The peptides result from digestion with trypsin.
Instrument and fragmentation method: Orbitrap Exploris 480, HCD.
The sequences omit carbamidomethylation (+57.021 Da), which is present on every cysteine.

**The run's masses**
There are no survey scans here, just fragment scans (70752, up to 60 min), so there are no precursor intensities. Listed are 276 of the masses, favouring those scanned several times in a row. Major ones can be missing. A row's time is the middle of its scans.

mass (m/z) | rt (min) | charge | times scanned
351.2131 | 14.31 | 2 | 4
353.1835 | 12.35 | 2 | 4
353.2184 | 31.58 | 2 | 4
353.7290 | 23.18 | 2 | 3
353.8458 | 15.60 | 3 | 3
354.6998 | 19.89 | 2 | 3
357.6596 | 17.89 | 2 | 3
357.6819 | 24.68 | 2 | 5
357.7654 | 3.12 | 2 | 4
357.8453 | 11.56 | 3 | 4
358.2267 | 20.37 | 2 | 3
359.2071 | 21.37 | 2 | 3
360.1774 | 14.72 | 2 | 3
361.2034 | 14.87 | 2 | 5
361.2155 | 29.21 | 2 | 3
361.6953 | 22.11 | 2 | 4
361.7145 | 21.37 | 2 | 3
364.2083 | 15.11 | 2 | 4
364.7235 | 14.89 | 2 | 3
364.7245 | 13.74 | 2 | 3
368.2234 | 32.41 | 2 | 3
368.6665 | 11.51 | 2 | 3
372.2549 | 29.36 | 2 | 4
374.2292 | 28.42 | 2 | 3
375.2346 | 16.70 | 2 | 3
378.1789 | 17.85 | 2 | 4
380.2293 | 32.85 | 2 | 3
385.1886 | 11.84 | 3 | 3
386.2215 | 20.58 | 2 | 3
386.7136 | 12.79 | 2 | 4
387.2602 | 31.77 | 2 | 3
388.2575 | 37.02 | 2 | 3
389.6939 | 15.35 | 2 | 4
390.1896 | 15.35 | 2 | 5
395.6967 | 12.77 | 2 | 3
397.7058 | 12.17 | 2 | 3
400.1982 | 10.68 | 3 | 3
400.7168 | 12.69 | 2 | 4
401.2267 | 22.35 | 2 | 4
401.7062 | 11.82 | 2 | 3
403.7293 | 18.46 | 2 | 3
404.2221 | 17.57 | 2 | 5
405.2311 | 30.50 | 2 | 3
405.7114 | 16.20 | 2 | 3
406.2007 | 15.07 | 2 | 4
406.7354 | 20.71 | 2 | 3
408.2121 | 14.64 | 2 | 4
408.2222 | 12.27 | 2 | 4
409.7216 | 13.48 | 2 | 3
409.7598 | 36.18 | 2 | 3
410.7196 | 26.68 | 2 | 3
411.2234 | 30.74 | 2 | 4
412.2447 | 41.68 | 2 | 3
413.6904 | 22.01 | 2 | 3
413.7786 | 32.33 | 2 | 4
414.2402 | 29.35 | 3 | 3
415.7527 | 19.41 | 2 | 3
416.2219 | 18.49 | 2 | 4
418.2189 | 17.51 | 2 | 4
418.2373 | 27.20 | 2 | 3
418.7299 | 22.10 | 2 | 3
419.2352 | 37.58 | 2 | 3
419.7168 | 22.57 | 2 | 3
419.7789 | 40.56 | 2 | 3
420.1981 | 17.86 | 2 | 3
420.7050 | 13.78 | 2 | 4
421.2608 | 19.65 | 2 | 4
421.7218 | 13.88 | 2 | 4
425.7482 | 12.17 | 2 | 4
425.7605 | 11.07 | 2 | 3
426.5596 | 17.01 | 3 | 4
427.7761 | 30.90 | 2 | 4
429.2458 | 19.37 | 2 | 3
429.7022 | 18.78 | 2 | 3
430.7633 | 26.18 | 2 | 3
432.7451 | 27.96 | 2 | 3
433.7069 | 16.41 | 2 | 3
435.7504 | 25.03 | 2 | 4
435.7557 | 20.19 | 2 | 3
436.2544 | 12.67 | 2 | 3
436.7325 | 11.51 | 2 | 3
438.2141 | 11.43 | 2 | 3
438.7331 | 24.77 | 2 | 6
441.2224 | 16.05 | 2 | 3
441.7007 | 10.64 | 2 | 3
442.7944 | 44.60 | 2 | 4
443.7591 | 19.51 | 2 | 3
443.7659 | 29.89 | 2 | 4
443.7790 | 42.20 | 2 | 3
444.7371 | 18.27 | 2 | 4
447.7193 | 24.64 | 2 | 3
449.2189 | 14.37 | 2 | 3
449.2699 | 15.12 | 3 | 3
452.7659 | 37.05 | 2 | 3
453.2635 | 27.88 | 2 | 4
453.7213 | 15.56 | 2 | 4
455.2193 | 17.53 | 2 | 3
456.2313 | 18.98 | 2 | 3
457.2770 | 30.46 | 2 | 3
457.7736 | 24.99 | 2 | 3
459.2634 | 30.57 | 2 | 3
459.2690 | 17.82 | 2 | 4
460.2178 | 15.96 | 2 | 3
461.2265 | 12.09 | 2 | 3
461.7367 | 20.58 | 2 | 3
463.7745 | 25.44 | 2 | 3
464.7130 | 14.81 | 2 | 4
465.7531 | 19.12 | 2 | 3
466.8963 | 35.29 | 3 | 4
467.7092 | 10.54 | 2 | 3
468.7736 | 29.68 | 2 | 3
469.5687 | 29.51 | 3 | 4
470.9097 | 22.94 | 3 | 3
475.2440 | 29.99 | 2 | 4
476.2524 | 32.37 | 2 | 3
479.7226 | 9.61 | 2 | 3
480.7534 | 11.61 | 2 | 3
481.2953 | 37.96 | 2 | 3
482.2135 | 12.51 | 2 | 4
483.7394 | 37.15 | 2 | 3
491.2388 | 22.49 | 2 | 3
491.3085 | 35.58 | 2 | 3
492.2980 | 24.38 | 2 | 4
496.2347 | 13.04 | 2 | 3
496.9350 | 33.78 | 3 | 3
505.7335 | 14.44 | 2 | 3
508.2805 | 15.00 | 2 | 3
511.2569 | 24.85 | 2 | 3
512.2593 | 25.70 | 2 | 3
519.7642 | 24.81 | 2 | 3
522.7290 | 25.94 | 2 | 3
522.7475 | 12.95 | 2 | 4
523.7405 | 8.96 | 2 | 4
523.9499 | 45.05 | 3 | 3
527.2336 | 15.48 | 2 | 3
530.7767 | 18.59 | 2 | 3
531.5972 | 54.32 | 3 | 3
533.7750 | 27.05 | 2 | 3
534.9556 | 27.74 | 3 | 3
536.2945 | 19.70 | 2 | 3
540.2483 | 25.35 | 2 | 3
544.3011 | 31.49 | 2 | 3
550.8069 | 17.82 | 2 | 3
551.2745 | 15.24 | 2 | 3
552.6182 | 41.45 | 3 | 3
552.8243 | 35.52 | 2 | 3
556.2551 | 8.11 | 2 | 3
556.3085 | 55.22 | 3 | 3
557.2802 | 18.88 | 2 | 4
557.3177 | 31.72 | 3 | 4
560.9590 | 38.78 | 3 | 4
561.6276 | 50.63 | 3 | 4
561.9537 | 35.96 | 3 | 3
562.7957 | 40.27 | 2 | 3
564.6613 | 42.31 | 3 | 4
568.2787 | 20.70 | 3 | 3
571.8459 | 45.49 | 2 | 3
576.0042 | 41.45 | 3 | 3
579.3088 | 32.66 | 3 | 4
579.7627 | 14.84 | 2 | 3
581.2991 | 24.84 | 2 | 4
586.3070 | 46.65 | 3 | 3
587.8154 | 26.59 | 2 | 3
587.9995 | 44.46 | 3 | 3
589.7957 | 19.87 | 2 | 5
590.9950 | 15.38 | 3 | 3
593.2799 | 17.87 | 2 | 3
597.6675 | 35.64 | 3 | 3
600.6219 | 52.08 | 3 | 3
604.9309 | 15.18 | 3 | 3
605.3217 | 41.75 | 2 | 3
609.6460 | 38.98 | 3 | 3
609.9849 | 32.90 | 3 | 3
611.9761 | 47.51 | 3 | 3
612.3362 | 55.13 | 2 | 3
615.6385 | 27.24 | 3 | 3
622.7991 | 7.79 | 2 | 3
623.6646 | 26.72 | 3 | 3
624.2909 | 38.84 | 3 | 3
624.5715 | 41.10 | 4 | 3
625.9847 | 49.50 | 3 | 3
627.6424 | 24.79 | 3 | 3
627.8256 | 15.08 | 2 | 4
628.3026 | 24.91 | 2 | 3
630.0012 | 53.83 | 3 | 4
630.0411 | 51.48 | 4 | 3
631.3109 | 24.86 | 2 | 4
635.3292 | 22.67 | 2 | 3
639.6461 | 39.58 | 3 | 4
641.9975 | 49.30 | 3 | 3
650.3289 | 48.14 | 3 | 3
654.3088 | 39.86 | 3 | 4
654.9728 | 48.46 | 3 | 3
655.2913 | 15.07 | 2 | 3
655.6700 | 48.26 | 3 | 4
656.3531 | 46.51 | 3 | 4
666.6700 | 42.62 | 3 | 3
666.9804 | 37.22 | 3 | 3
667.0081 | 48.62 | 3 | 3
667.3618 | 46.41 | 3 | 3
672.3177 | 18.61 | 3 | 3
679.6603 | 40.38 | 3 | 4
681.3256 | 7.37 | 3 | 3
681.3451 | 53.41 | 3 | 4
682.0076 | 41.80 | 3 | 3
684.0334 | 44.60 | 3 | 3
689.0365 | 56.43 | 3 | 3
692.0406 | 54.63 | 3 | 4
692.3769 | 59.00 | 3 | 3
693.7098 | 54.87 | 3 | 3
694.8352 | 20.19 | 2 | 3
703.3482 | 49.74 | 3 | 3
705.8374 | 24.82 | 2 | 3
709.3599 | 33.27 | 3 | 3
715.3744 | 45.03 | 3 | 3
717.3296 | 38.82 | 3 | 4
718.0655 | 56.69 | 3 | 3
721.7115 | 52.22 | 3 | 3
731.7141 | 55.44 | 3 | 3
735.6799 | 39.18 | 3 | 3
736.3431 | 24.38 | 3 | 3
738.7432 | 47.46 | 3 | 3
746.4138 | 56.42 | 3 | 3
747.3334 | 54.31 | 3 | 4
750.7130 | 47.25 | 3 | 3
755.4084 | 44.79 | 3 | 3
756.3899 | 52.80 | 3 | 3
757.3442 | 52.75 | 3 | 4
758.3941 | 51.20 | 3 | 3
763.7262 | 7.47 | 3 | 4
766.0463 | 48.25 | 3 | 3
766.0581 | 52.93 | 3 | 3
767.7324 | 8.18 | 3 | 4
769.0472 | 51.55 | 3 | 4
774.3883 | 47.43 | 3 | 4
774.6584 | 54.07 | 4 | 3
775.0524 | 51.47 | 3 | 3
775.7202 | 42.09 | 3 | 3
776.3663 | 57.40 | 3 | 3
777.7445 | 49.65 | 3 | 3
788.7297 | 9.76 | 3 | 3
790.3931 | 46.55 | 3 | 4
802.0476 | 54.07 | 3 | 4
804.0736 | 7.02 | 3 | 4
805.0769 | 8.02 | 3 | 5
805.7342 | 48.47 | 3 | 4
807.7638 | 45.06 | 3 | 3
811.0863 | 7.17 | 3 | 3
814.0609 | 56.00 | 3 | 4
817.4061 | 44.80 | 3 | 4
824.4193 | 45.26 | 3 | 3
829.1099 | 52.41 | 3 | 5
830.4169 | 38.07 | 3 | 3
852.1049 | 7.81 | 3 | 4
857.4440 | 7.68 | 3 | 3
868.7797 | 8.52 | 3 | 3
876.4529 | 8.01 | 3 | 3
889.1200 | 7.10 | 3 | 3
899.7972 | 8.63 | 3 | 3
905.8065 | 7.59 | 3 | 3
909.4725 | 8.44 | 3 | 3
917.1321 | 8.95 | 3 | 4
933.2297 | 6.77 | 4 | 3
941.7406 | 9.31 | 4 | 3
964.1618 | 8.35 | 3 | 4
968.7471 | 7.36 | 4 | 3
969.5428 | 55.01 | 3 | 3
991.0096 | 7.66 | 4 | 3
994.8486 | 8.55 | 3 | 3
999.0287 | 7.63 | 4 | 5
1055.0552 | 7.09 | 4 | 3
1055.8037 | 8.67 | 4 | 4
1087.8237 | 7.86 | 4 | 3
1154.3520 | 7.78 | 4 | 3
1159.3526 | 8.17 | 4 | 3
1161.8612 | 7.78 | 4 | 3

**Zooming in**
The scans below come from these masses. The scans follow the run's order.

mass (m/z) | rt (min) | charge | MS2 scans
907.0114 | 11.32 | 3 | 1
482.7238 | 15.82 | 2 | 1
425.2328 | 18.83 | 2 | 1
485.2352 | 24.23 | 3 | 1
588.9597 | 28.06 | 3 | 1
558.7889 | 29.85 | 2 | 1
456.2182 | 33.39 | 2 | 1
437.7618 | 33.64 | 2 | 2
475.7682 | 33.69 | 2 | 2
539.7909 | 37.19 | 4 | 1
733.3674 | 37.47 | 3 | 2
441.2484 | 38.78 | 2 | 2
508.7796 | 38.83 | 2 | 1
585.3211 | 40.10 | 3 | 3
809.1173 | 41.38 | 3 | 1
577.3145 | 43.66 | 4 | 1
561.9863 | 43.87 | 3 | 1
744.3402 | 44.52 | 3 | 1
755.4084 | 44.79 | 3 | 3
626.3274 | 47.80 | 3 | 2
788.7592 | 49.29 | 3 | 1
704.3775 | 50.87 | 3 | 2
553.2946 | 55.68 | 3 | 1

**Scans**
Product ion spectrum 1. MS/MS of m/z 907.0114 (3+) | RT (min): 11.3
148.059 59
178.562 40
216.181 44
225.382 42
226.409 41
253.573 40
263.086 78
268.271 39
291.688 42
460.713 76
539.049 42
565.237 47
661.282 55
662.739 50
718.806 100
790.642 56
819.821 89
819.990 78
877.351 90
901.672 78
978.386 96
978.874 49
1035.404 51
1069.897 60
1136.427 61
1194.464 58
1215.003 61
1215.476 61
Fragment ions: y1+ +E at 148.059, y2+ +D at 263.086, b7++ at 460.713, b12++ at 661.282, b13++ +D at 718.806, b15++ +SD at 819.821, b16++ +D at 877.351, b18++ +SD at 978.386, b19++ +N at 1035.404, b21++ +SD at 1136.427, b20-H2O++ at 1069.897
Peptide candidates:
#1 RDRPEHEGADSADSDDSDNSDNADE [high, 90%]

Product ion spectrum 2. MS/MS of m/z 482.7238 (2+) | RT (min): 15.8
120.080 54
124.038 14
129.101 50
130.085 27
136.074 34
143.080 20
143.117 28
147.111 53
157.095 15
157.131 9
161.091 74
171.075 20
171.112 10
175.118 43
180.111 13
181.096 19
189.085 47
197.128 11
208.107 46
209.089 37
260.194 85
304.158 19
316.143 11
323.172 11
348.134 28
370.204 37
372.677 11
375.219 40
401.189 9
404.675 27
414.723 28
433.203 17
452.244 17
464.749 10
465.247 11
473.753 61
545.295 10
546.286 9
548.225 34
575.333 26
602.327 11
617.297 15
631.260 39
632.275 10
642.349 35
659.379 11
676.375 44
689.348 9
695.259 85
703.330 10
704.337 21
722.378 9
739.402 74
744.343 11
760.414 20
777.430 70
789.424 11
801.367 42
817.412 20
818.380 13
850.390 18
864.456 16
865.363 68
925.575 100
Fragment ions: y1+ +R at 175.118, y2+ +E at 304.158, y3+ +E at 433.203, y4+ +D at 548.225, y5+ +M(+15.99) at 695.259, y5++ at 348.134, y6++ +I at 404.675, y7+ +G at 865.363, b2+ +VG at 157.095, y5-CH4SO+ at 631.260, y6-CH4SO+ at 744.343, y6-CH4SO++ at 372.677, y7-CH4SO+ at 801.367, a2+ at 129.101
Peptide candidates:
#1 VGIM(+15.99)DEER [very high, 99%]

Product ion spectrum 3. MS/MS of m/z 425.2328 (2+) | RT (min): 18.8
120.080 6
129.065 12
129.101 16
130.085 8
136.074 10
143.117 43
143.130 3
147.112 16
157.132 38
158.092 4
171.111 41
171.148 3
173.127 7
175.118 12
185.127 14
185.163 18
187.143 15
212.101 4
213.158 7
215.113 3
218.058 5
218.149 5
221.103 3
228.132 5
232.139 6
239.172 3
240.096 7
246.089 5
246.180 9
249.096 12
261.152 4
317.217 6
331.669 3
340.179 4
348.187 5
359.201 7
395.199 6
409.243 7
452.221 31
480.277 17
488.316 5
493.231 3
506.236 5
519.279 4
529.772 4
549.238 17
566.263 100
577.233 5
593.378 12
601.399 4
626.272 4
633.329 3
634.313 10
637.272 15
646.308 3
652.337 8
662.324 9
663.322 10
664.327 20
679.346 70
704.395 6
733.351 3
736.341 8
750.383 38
Fragment ions: y1+ +R at 175.118, y2+ +G at 232.139, y3+ +Y at 395.199, y4+ +G at 452.221, y5+ +N at 566.263, y6+ +I at 679.346, y6++ at 340.179, y7+ +A at 750.383, b2+ +VA at 171.111, y1-NH3+ at 158.092, y2-NH3+ at 215.113, y5-NH3+ at 549.238, y6-NH3+ at 662.324, y7-NH3+ at 733.351, a2+ at 143.117, internal AI-CO at 157.132, internal AI at 185.127, internal IN at 228.132, imm. Y at 136.074
Peptide candidates:
#1 VAINGYGR [high, 85%]
#2 VALNGYGR [very low, 15%]
I/L variants: identical fragment masses.

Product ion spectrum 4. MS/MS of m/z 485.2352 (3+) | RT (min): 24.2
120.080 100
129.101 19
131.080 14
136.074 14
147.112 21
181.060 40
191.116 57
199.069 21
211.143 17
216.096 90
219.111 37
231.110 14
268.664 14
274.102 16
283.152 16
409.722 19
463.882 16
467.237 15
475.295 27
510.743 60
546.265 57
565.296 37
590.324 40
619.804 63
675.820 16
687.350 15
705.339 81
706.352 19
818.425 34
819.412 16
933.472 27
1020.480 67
Fragment ions: y1+ +K at 147.112, y4+ +ATR at 475.295, y5+ +D at 590.324, y6+ +D at 705.339, y7+ +L at 818.425, y7++ at 409.722, y8+ +D at 933.472, y8++ at 467.237, y9+ +S at 1020.480, y9++ at 510.743, y10++ +A at 546.265, y11++ +F at 619.804, b2+ +SQ at 216.096, y1-H2O+ at 129.101, y6-H2O+ at 687.350, b2-NH3+ at 199.069, internal FA-CO at 191.116, internal FA at 219.111, internal ASD at 274.102, imm. F at 120.080
Peptide candidates:
#1 SQFASDLDDATRK [very high, 99%]

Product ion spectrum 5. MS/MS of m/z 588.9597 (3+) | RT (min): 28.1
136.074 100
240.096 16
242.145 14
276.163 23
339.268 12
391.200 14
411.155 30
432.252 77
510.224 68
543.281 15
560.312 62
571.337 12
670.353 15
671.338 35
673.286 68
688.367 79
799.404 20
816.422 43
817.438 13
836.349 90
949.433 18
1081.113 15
Fragment ions: y2+ +TR at 276.163, y4+ +GV at 432.252, y5+ +Q at 560.312, y6+ +Q at 688.367, y7+ +Q at 816.422, b4+ at 411.155, b5+ +V at 510.224, b6+ +Y at 673.286, b7+ +Y at 836.349, b8+ +L at 949.433, y5-NH3+ at 543.281, y6-H2O+ at 670.353, y6-NH3+ at 671.338, y7-NH3+ at 799.404, internal LQ at 242.145, imm. Y at 136.074
Peptide candidates:
#1 DSHAVYYLQQQGVTR [very high, 99%]

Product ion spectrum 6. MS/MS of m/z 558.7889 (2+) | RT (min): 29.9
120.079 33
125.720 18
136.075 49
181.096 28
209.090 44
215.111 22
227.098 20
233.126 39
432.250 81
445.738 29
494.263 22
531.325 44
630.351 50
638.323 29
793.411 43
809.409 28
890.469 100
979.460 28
Fragment ions: y6+ at 630.351, y7+ +Y at 793.411, y8+ +P at 890.469, y8++ at 445.738, y9++ +P at 494.263, b2+ +EP at 227.098, b2-H2O+ at 209.090, imm. Y at 136.075
Peptide candidates:
#1 EPPYGADVLR [high, 90%]

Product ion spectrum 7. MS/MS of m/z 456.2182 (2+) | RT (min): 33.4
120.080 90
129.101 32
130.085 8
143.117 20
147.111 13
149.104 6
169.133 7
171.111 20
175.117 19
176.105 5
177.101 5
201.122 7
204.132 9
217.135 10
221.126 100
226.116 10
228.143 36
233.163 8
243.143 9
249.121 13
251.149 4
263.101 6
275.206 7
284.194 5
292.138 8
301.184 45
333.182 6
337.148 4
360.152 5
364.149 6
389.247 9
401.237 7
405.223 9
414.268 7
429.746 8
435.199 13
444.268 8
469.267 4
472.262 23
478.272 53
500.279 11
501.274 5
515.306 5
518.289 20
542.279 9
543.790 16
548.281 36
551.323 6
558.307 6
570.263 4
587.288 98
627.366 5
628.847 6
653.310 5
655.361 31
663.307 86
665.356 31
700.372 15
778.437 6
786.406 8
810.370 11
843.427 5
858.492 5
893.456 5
Fragment ions: y1+ +R at 175.117, y3+ +ME at 435.199, y4+ +L at 548.281, y5+ +D at 663.307, y6+ +F at 810.370, b2+ +TF at 249.121, b3+ +D at 364.149, a2+ at 221.126, imm. F at 120.080
Peptide candidates:
#1 TFDLMER [high, 95%]
Apparently also in the isolation window: RAPFDLFENKK, charge 3, m/z 455.58; its peaks: y1+ at 147.111, b2+ at 228.143, y2+ at 275.206, y3+ at 389.247, b4+ at 472.262, y4+ at 518.289, b5+ at 587.288, y5+ at 665.356, b6+ at 700.372, y6+ at 778.437

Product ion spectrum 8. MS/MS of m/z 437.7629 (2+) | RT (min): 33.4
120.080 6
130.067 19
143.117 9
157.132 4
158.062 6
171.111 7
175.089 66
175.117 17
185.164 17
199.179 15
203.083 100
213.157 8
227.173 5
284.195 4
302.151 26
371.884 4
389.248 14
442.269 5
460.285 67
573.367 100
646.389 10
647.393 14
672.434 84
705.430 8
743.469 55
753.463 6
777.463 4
Fragment ions: y4+ at 460.285, y5+ +L at 573.367, y6+ +V at 672.434, y7+ +A at 743.469, b2+ +MA at 203.083, b3+ +V at 302.151, a2+ at 175.089, internal AV-CO at 143.117, internal AV at 171.111, internal VL-CO at 185.164, internal VL at 213.157, internal AVL at 284.195
Peptide candidates:
#1 MAVLKANK [moderate, 80%]

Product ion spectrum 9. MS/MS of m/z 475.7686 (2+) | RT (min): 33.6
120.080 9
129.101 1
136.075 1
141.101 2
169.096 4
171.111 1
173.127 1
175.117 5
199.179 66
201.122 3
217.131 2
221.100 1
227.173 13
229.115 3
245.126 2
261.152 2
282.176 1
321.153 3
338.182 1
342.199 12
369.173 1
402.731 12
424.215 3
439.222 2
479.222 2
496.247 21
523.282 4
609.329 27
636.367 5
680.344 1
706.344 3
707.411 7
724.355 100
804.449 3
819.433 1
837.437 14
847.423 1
Fragment ions: y1+ +R at 175.117, y2+ +Y at 338.182, y3+ +T at 439.222, y4+ +G at 496.247, y5+ +L at 609.329, y6+ +D at 724.355, y7+ +I at 837.437, b2+ +LI at 227.173, b3+ +D at 342.199, y2-NH3+ at 321.153, y4-NH3+ at 479.222, y6-H2O+ at 706.344, y7-H2O+ at 819.433, a2+ at 199.179, internal LG at 171.111, internal ID-CO at 201.122, internal ID at 229.115, imm. Y at 136.075
Peptide candidates:
#1 LIDLGTYR [very high, 99%]

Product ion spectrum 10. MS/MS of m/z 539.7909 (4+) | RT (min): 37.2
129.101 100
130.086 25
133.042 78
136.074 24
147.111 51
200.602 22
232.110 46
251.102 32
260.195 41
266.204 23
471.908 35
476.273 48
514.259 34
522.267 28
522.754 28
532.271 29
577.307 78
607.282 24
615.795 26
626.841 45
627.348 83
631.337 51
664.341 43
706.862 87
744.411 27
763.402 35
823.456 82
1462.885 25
Fragment ions: y1+ +K at 147.111, y2+ +I at 260.195, y4+ +SE at 476.273, y7+ +PLH at 823.456, y10++ +SDK at 577.307, y11++ +V at 626.841, y12++ +C at 706.862, y13++ +L at 763.402, b6+ at 631.337, b7+ +L at 744.411, y1-H2O+ at 129.101, y1-NH3+ at 130.086, internal PYGTL at 532.271, imm. C(cam) at 133.042, imm. Y at 136.074
Peptide candidates:
#1 VPYGTLLCVSDKPLHSEIK [high, 90%]

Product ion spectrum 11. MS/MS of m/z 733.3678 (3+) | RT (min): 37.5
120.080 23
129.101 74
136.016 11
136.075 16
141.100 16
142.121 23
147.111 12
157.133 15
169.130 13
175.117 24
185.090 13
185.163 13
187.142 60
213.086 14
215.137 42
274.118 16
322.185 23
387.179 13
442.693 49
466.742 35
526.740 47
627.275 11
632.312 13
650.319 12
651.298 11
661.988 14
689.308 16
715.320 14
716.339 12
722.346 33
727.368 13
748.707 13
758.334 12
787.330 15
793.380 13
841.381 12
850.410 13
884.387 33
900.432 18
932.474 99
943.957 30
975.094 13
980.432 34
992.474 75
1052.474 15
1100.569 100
Fragment ions: y1+ +R at 175.117, y2+ +F at 322.185, y5+ +EAD(+14.02) at 651.298, y6+ +A at 722.346, y8+ +PL at 932.474, y8++ at 466.742, y10+ +PA at 1100.569, y16++ at 900.432, y17++ +S at 943.957, y18++ +P at 992.474, y18+++ at 661.988, b2+ +LT at 215.137, y15-NH3++ at 841.381, a2+ at 187.142, precursor-H2O+++ at 727.368, internal PS at 185.090, imm. F at 120.080
Peptide candidates:
#1 LTPSTEGFHQPAPLAEAD(+14.02)FR [very low, 25%]
#2 LTPSTEGFHQPAPLAE(+14.02)ADFR [very low, 15%]
Same sequence; the site is what is uncertain.

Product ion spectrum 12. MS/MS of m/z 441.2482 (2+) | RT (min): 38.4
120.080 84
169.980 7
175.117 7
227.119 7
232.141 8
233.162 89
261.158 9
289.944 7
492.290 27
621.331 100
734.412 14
Fragment ions: y1+ +R at 175.117, y2+ +G at 232.141, y4+ +FI at 492.290, y5+ +E at 621.331, y6+ +I at 734.412, b2+ +FI at 261.158, a2+ at 233.162, imm. F at 120.080
Peptide candidates:
#1 FIEFIGR [high, 95%]

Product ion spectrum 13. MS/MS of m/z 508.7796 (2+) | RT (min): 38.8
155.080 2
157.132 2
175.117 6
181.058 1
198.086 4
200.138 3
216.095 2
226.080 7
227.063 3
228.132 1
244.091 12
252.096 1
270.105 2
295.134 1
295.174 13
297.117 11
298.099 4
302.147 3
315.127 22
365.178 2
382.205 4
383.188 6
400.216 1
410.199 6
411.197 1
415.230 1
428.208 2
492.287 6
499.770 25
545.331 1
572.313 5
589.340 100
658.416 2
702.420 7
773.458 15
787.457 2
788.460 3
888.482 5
Fragment ions: y1+ +R at 175.117, y4+ +GFL at 492.287, y5+ +P at 589.340, y5++ at 295.174, y6+ +I at 702.420, y7+ +A at 773.458, y8+ +D at 888.482, b2+ +QD at 244.091, b3+ +A at 315.127, b4+ +I at 428.208, y5-NH3+ at 572.313, b2-H2O+ at 226.080, b2-NH3+ at 227.063, b3-H2O+ at 297.117, b3-NH3+ at 298.099, b4-H2O+ at 410.199, a2+ at 216.095, a4+ at 400.216, precursor-H2O++ at 499.770, internal PG at 155.080, internal PGF at 302.147, internal IPGF at 415.230
Peptide candidates:
#1 QDAIPGFLR [very high, 99%]

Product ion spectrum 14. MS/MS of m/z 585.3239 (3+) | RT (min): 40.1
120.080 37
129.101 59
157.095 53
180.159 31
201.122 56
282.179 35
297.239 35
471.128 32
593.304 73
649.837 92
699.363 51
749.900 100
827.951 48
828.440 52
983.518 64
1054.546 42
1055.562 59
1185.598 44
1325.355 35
Fragment ions: y9+ at 983.518, y10+ +A at 1054.546, y11+ +M at 1185.598, y11++ at 593.304, y12++ +L at 649.837, y13++ +V at 699.363, y14++ +T at 749.900, y16++ +GV at 827.951, b2+ +VG at 157.095, a2+ at 129.101, internal VT at 201.122
Peptide candidates:
#1 VGVTVLMATHDTGLIAR [high, 90%]

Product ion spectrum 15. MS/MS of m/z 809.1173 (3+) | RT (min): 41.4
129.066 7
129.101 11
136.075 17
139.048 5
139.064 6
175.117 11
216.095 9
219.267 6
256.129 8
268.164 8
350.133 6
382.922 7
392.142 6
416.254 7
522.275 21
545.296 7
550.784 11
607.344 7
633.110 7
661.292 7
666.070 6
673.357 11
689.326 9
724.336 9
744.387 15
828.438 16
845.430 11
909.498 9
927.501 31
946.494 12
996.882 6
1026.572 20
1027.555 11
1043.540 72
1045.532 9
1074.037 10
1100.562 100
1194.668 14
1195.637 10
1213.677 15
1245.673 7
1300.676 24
Fragment ions: y1+ +R at 175.117, y3+ +QL at 416.254, y4+ +E at 545.296, y5+ +Q at 673.357, y6+ +A at 744.387, y7+ +T at 845.430, y8+ +T at 946.494, y9+ +P at 1043.540, y9++ at 522.275, y10+ +G at 1100.562, y10++ at 550.784, y12+ +SI at 1300.676, b8+ at 828.438, b9+ +V at 927.501, b10+ +V at 1026.572, b9-H2O+ at 909.498, b12-H2O+ at 1194.668, b12-NH3+ at 1195.637, internal GPT at 256.129, internal IGP at 268.164
Peptide candidates:
#1 EKGVATEIVVVSIGPTTAQEQLR [very high, 99%]

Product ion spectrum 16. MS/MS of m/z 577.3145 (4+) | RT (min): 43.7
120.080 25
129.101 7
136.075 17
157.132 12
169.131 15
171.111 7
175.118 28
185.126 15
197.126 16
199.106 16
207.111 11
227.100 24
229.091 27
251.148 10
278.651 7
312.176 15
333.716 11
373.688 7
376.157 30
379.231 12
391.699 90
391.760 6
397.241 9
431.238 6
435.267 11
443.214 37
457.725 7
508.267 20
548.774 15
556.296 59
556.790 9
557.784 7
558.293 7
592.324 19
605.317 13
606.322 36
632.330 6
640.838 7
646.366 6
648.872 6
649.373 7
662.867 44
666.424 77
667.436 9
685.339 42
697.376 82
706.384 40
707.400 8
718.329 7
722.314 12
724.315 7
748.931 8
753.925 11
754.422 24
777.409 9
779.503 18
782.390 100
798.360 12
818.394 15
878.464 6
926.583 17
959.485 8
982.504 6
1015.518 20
Fragment ions: y1+ +R at 175.118, y2+ +H at 312.176, y3+ +M at 443.214, y4+ +L at 556.296, y4++ at 278.651, y5+ +E at 685.339, y6+ +P at 782.390, y6++ at 391.699, y8+ +SI at 982.504, y11+++ +PVL at 431.238, b2+ +IA at 185.126, b4+ +IH at 435.267, b7+ +LND at 777.409, b8+ +T at 878.464, b9+ +H at 1015.518, b9++ at 508.267, b10++ +P at 556.790, b11++ +V at 606.322, b12++ +L at 662.867, b13++ +S at 706.384, b13-H2O++ at 697.376, b14-H2O++ at 753.925, a2+ at 157.132, internal PV-CO at 169.131, internal PV at 197.126, internal PE-CO at 199.106, internal PE at 227.100, internal IH at 251.148, internal PVLS at 397.241
Peptide candidates:
#1 IAIHLNDTHPVLSIPELMHR [very high, 99%]

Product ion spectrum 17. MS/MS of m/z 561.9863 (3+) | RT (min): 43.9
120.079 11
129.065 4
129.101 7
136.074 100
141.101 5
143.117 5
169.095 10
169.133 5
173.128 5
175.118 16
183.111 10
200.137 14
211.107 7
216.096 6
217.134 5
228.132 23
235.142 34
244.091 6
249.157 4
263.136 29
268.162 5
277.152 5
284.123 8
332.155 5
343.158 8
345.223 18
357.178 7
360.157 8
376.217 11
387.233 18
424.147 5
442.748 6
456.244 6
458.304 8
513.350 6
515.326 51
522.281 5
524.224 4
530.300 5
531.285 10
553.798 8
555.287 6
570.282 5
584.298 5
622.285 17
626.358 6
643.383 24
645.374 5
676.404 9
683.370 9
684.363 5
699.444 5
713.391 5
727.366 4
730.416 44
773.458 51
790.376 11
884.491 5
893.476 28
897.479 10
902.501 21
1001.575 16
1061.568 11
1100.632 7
Fragment ions: y4+ at 513.350, y5+ +Y at 676.404, y6+ +P at 773.458, y6++ at 387.233, y7+ +E at 902.501, y8+ +V at 1001.575, y9+ +V at 1100.632, b2+ +LN at 228.132, b4+ +ID at 456.244, b5+ +Q at 584.298, b6+ +V at 683.370, y1-H2O+ at 129.101, y7-H2O+ at 884.491, y7-H2O++ at 442.748, b2-NH3+ at 211.107, b8-H2O+ at 893.476, a2+ at 200.137, internal DQ-CO at 216.096, internal DQ at 244.091, internal YI-CO at 249.157, internal YI at 277.152, internal NID at 343.158, internal PYIR at 530.300, imm. Y at 136.074
Peptide candidates:
#1 LNIDQVVEPYIRPK [very high, 99%]

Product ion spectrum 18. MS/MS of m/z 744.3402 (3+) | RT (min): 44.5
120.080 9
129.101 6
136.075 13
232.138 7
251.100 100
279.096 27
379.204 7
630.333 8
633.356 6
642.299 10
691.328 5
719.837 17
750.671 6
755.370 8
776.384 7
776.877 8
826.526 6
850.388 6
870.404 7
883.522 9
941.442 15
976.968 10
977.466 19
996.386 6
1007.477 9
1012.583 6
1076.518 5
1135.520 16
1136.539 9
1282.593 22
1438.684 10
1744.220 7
Fragment ions: y2+ +GR at 232.138, y3+ +F at 379.204, y6+ +NVY at 755.370, y7+ +D at 870.404, y8+ +H at 1007.477, y10+ +GA at 1135.520, y11+ +F at 1282.593, y12++ +V at 691.328, y13+ +G at 1438.684, y13++ at 719.837, y14++ +L at 776.384, y18++ at 941.442, y19++ +A at 976.968, b2+ +DY at 279.096, a2+ at 251.100, imm. F at 120.080, imm. Y at 136.075, y19++ isotope at 977.466
Peptide candidates:
#1 DYAGGTDLGVFGAHDNVYFGR [very high, 99%]

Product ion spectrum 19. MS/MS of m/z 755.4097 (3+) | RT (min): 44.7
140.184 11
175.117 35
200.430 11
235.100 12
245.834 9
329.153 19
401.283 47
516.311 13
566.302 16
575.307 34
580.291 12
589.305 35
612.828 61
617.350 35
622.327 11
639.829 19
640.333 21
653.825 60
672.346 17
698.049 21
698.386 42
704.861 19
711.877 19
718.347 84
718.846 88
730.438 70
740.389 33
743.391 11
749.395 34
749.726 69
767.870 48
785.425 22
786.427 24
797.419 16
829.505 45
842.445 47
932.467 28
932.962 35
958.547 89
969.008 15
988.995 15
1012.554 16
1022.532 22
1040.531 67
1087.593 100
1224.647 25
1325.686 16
Fragment ions: y1+ +R at 175.117, y3+ +LI at 401.283, y4+ +D at 516.311, y5+ +T at 617.350, y6+ +I at 730.438, y7+ +V at 829.505, y8+ +E at 958.547, y9+ +E at 1087.593, y10+ +H at 1224.647, y10++ at 612.828, y11+ +T at 1325.686, y12++ +P at 711.877, y13++ +G at 740.389, y18+++ at 698.049, b3+ +GDR at 329.153, b6+ +PFV at 672.346, b7+ +L at 785.425, b8+ +G at 842.445, b10+ +PT at 1040.531, b11++ +H at 589.305, b12++ +E at 653.825, b13++ +E at 718.347, b14++ +V at 767.870, b17++ +ITD at 932.467, b18++ +L at 988.995, b10-H2O+ at 1022.532, b11-H2O++ at 580.291, a10+ at 1012.554, precursor-H2O+++ at 749.395, precursor-NH3+++ at 749.726, y18+++ isotope at 698.386, b13++ isotope at 718.846, b17++ isotope at 932.962
Peptide candidates:
#1 GDRPFVLGPTHEEVITDLIR [very high, 99%]

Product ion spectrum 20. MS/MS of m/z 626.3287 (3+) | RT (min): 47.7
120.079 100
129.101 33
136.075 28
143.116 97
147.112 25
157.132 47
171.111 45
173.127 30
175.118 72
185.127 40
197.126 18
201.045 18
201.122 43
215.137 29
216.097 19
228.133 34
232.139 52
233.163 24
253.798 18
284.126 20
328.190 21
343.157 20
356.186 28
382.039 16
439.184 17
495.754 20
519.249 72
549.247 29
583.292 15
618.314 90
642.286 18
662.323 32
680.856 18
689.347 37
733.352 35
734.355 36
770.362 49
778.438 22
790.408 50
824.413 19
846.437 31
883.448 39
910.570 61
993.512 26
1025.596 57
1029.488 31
Fragment ions: y1+ +R at 175.118, y2+ +G at 232.139, y5+ +TAD at 519.249, y6+ +V at 618.314, y7+ +A at 689.347, y8+ +T at 790.408, b2+ +AV at 171.111, b3+ +G at 228.133, b5+ +GA at 356.186, a2+ at 143.116, internal VT-CO at 173.127, internal VT at 201.122, imm. F at 120.079
Peptide candidates:
#1 AVGGAGLIFTEATAVTADGR [very high, 99%]

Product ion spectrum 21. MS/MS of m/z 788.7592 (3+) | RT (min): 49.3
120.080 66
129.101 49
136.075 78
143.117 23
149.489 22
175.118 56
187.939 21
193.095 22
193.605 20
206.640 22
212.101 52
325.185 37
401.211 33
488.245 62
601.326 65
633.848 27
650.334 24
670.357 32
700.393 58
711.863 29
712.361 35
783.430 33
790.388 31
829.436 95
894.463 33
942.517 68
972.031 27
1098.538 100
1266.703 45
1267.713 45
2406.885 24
Fragment ions: none made
Peptide candidates: no peptide assigned

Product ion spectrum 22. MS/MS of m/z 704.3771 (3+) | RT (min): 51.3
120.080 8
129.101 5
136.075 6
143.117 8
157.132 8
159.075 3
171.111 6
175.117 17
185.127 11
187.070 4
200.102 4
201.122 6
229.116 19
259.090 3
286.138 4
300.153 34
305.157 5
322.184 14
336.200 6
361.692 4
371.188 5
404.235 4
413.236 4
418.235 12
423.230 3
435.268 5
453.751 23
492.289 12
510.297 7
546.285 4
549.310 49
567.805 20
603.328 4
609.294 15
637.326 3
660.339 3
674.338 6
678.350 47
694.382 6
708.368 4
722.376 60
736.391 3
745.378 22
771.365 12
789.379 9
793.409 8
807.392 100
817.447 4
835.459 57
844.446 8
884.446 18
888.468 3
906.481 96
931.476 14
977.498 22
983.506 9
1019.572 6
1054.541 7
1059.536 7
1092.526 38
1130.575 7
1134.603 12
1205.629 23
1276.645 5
Fragment ions: y1+ +R at 175.117, y2+ +F at 322.184, y3+ +I at 435.268, y4+ +G at 492.289, y5+ +G at 549.310, y6+ +E at 678.350, y10+ at 1092.526, y12+ +AL at 1276.645, b3+ +VVH at 336.200, b4+ +S at 423.230, b6+ +AD at 609.294, b7+ +L at 722.376, b7++ at 361.692, b8+ +I at 835.459, b8++ at 418.235, b9++ +A at 453.751, b10+ +L at 1019.572, b10++ at 510.297, y2-NH3+ at 305.157, y6-H2O+ at 660.339, b8-H2O+ at 817.447, b14-H2O++ at 708.368, a7+ at 694.382, internal AV-CO at 143.117, internal IA-CO at 157.132, internal SA at 159.075, internal AV at 171.111, internal IA at 185.127, internal AD at 187.070, internal DL-CO at 201.122, internal DL at 229.116, internal AVD at 286.138, internal ADL at 300.153, internal ADLI at 413.236, imm. F at 120.080
Peptide candidates:
#1 VVHSADLIALEAVDEGGIFR [very high, 99%]

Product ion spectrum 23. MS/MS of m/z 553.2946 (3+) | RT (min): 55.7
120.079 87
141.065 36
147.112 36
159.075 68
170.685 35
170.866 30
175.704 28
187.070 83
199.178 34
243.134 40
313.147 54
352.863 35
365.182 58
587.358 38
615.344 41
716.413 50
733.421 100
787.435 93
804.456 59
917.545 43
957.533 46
Fragment ions: y1+ +K at 147.112, y3+ +SM at 365.182, y7+ at 733.421, y8+ +A at 804.456, y9+ +L at 917.545, y12++ +PSQ at 615.344, b2+ +GE at 187.070, y8-NH3+ at 787.435, a2+ at 159.075, internal EL at 243.134, internal PSQ at 313.147
Peptide candidates:
#1 GELEPSQLAAALISMK [high, 90%]

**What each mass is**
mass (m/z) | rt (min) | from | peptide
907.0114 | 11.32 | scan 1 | RDRPEHEGADSADSDDSDNSDNADE
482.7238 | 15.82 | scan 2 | VGIM(+15.99)DEER
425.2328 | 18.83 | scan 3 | VAINGYGR
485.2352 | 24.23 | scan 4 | SQFASDLDDATRK
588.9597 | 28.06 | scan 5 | DSHAVYYLQQQGVTR
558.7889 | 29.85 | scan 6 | EPPYGADVLR
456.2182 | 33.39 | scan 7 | TFDLMER
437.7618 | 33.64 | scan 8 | MAVLKANK (uncertain)
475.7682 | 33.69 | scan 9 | LIDLGTYR
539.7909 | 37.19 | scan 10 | VPYGTLLCVSDKPLHSEIK
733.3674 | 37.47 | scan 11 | LTPSTEGFHQPAPLAEAD(+14.02)FR (only a guess)
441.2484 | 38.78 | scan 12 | FIEFIGR
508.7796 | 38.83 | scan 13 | QDAIPGFLR
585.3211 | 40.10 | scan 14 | VGVTVLMATHDTGLIAR
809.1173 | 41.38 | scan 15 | EKGVATEIVVVSIGPTTAQEQLR
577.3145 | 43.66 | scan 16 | IAIHLNDTHPVLSIPELMHR
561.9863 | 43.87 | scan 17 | LNIDQVVEPYIRPK
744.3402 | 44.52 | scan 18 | DYAGGTDLGVFGAHDNVYFGR
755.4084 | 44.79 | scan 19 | GDRPFVLGPTHEEVITDLIR
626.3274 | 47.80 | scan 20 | AVGGAGLIFTEATAVTADGR
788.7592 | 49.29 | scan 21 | not assigned
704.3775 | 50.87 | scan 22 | VVHSADLIALEAVDEGGIFR
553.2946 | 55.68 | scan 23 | GELEPSQLAAALISMK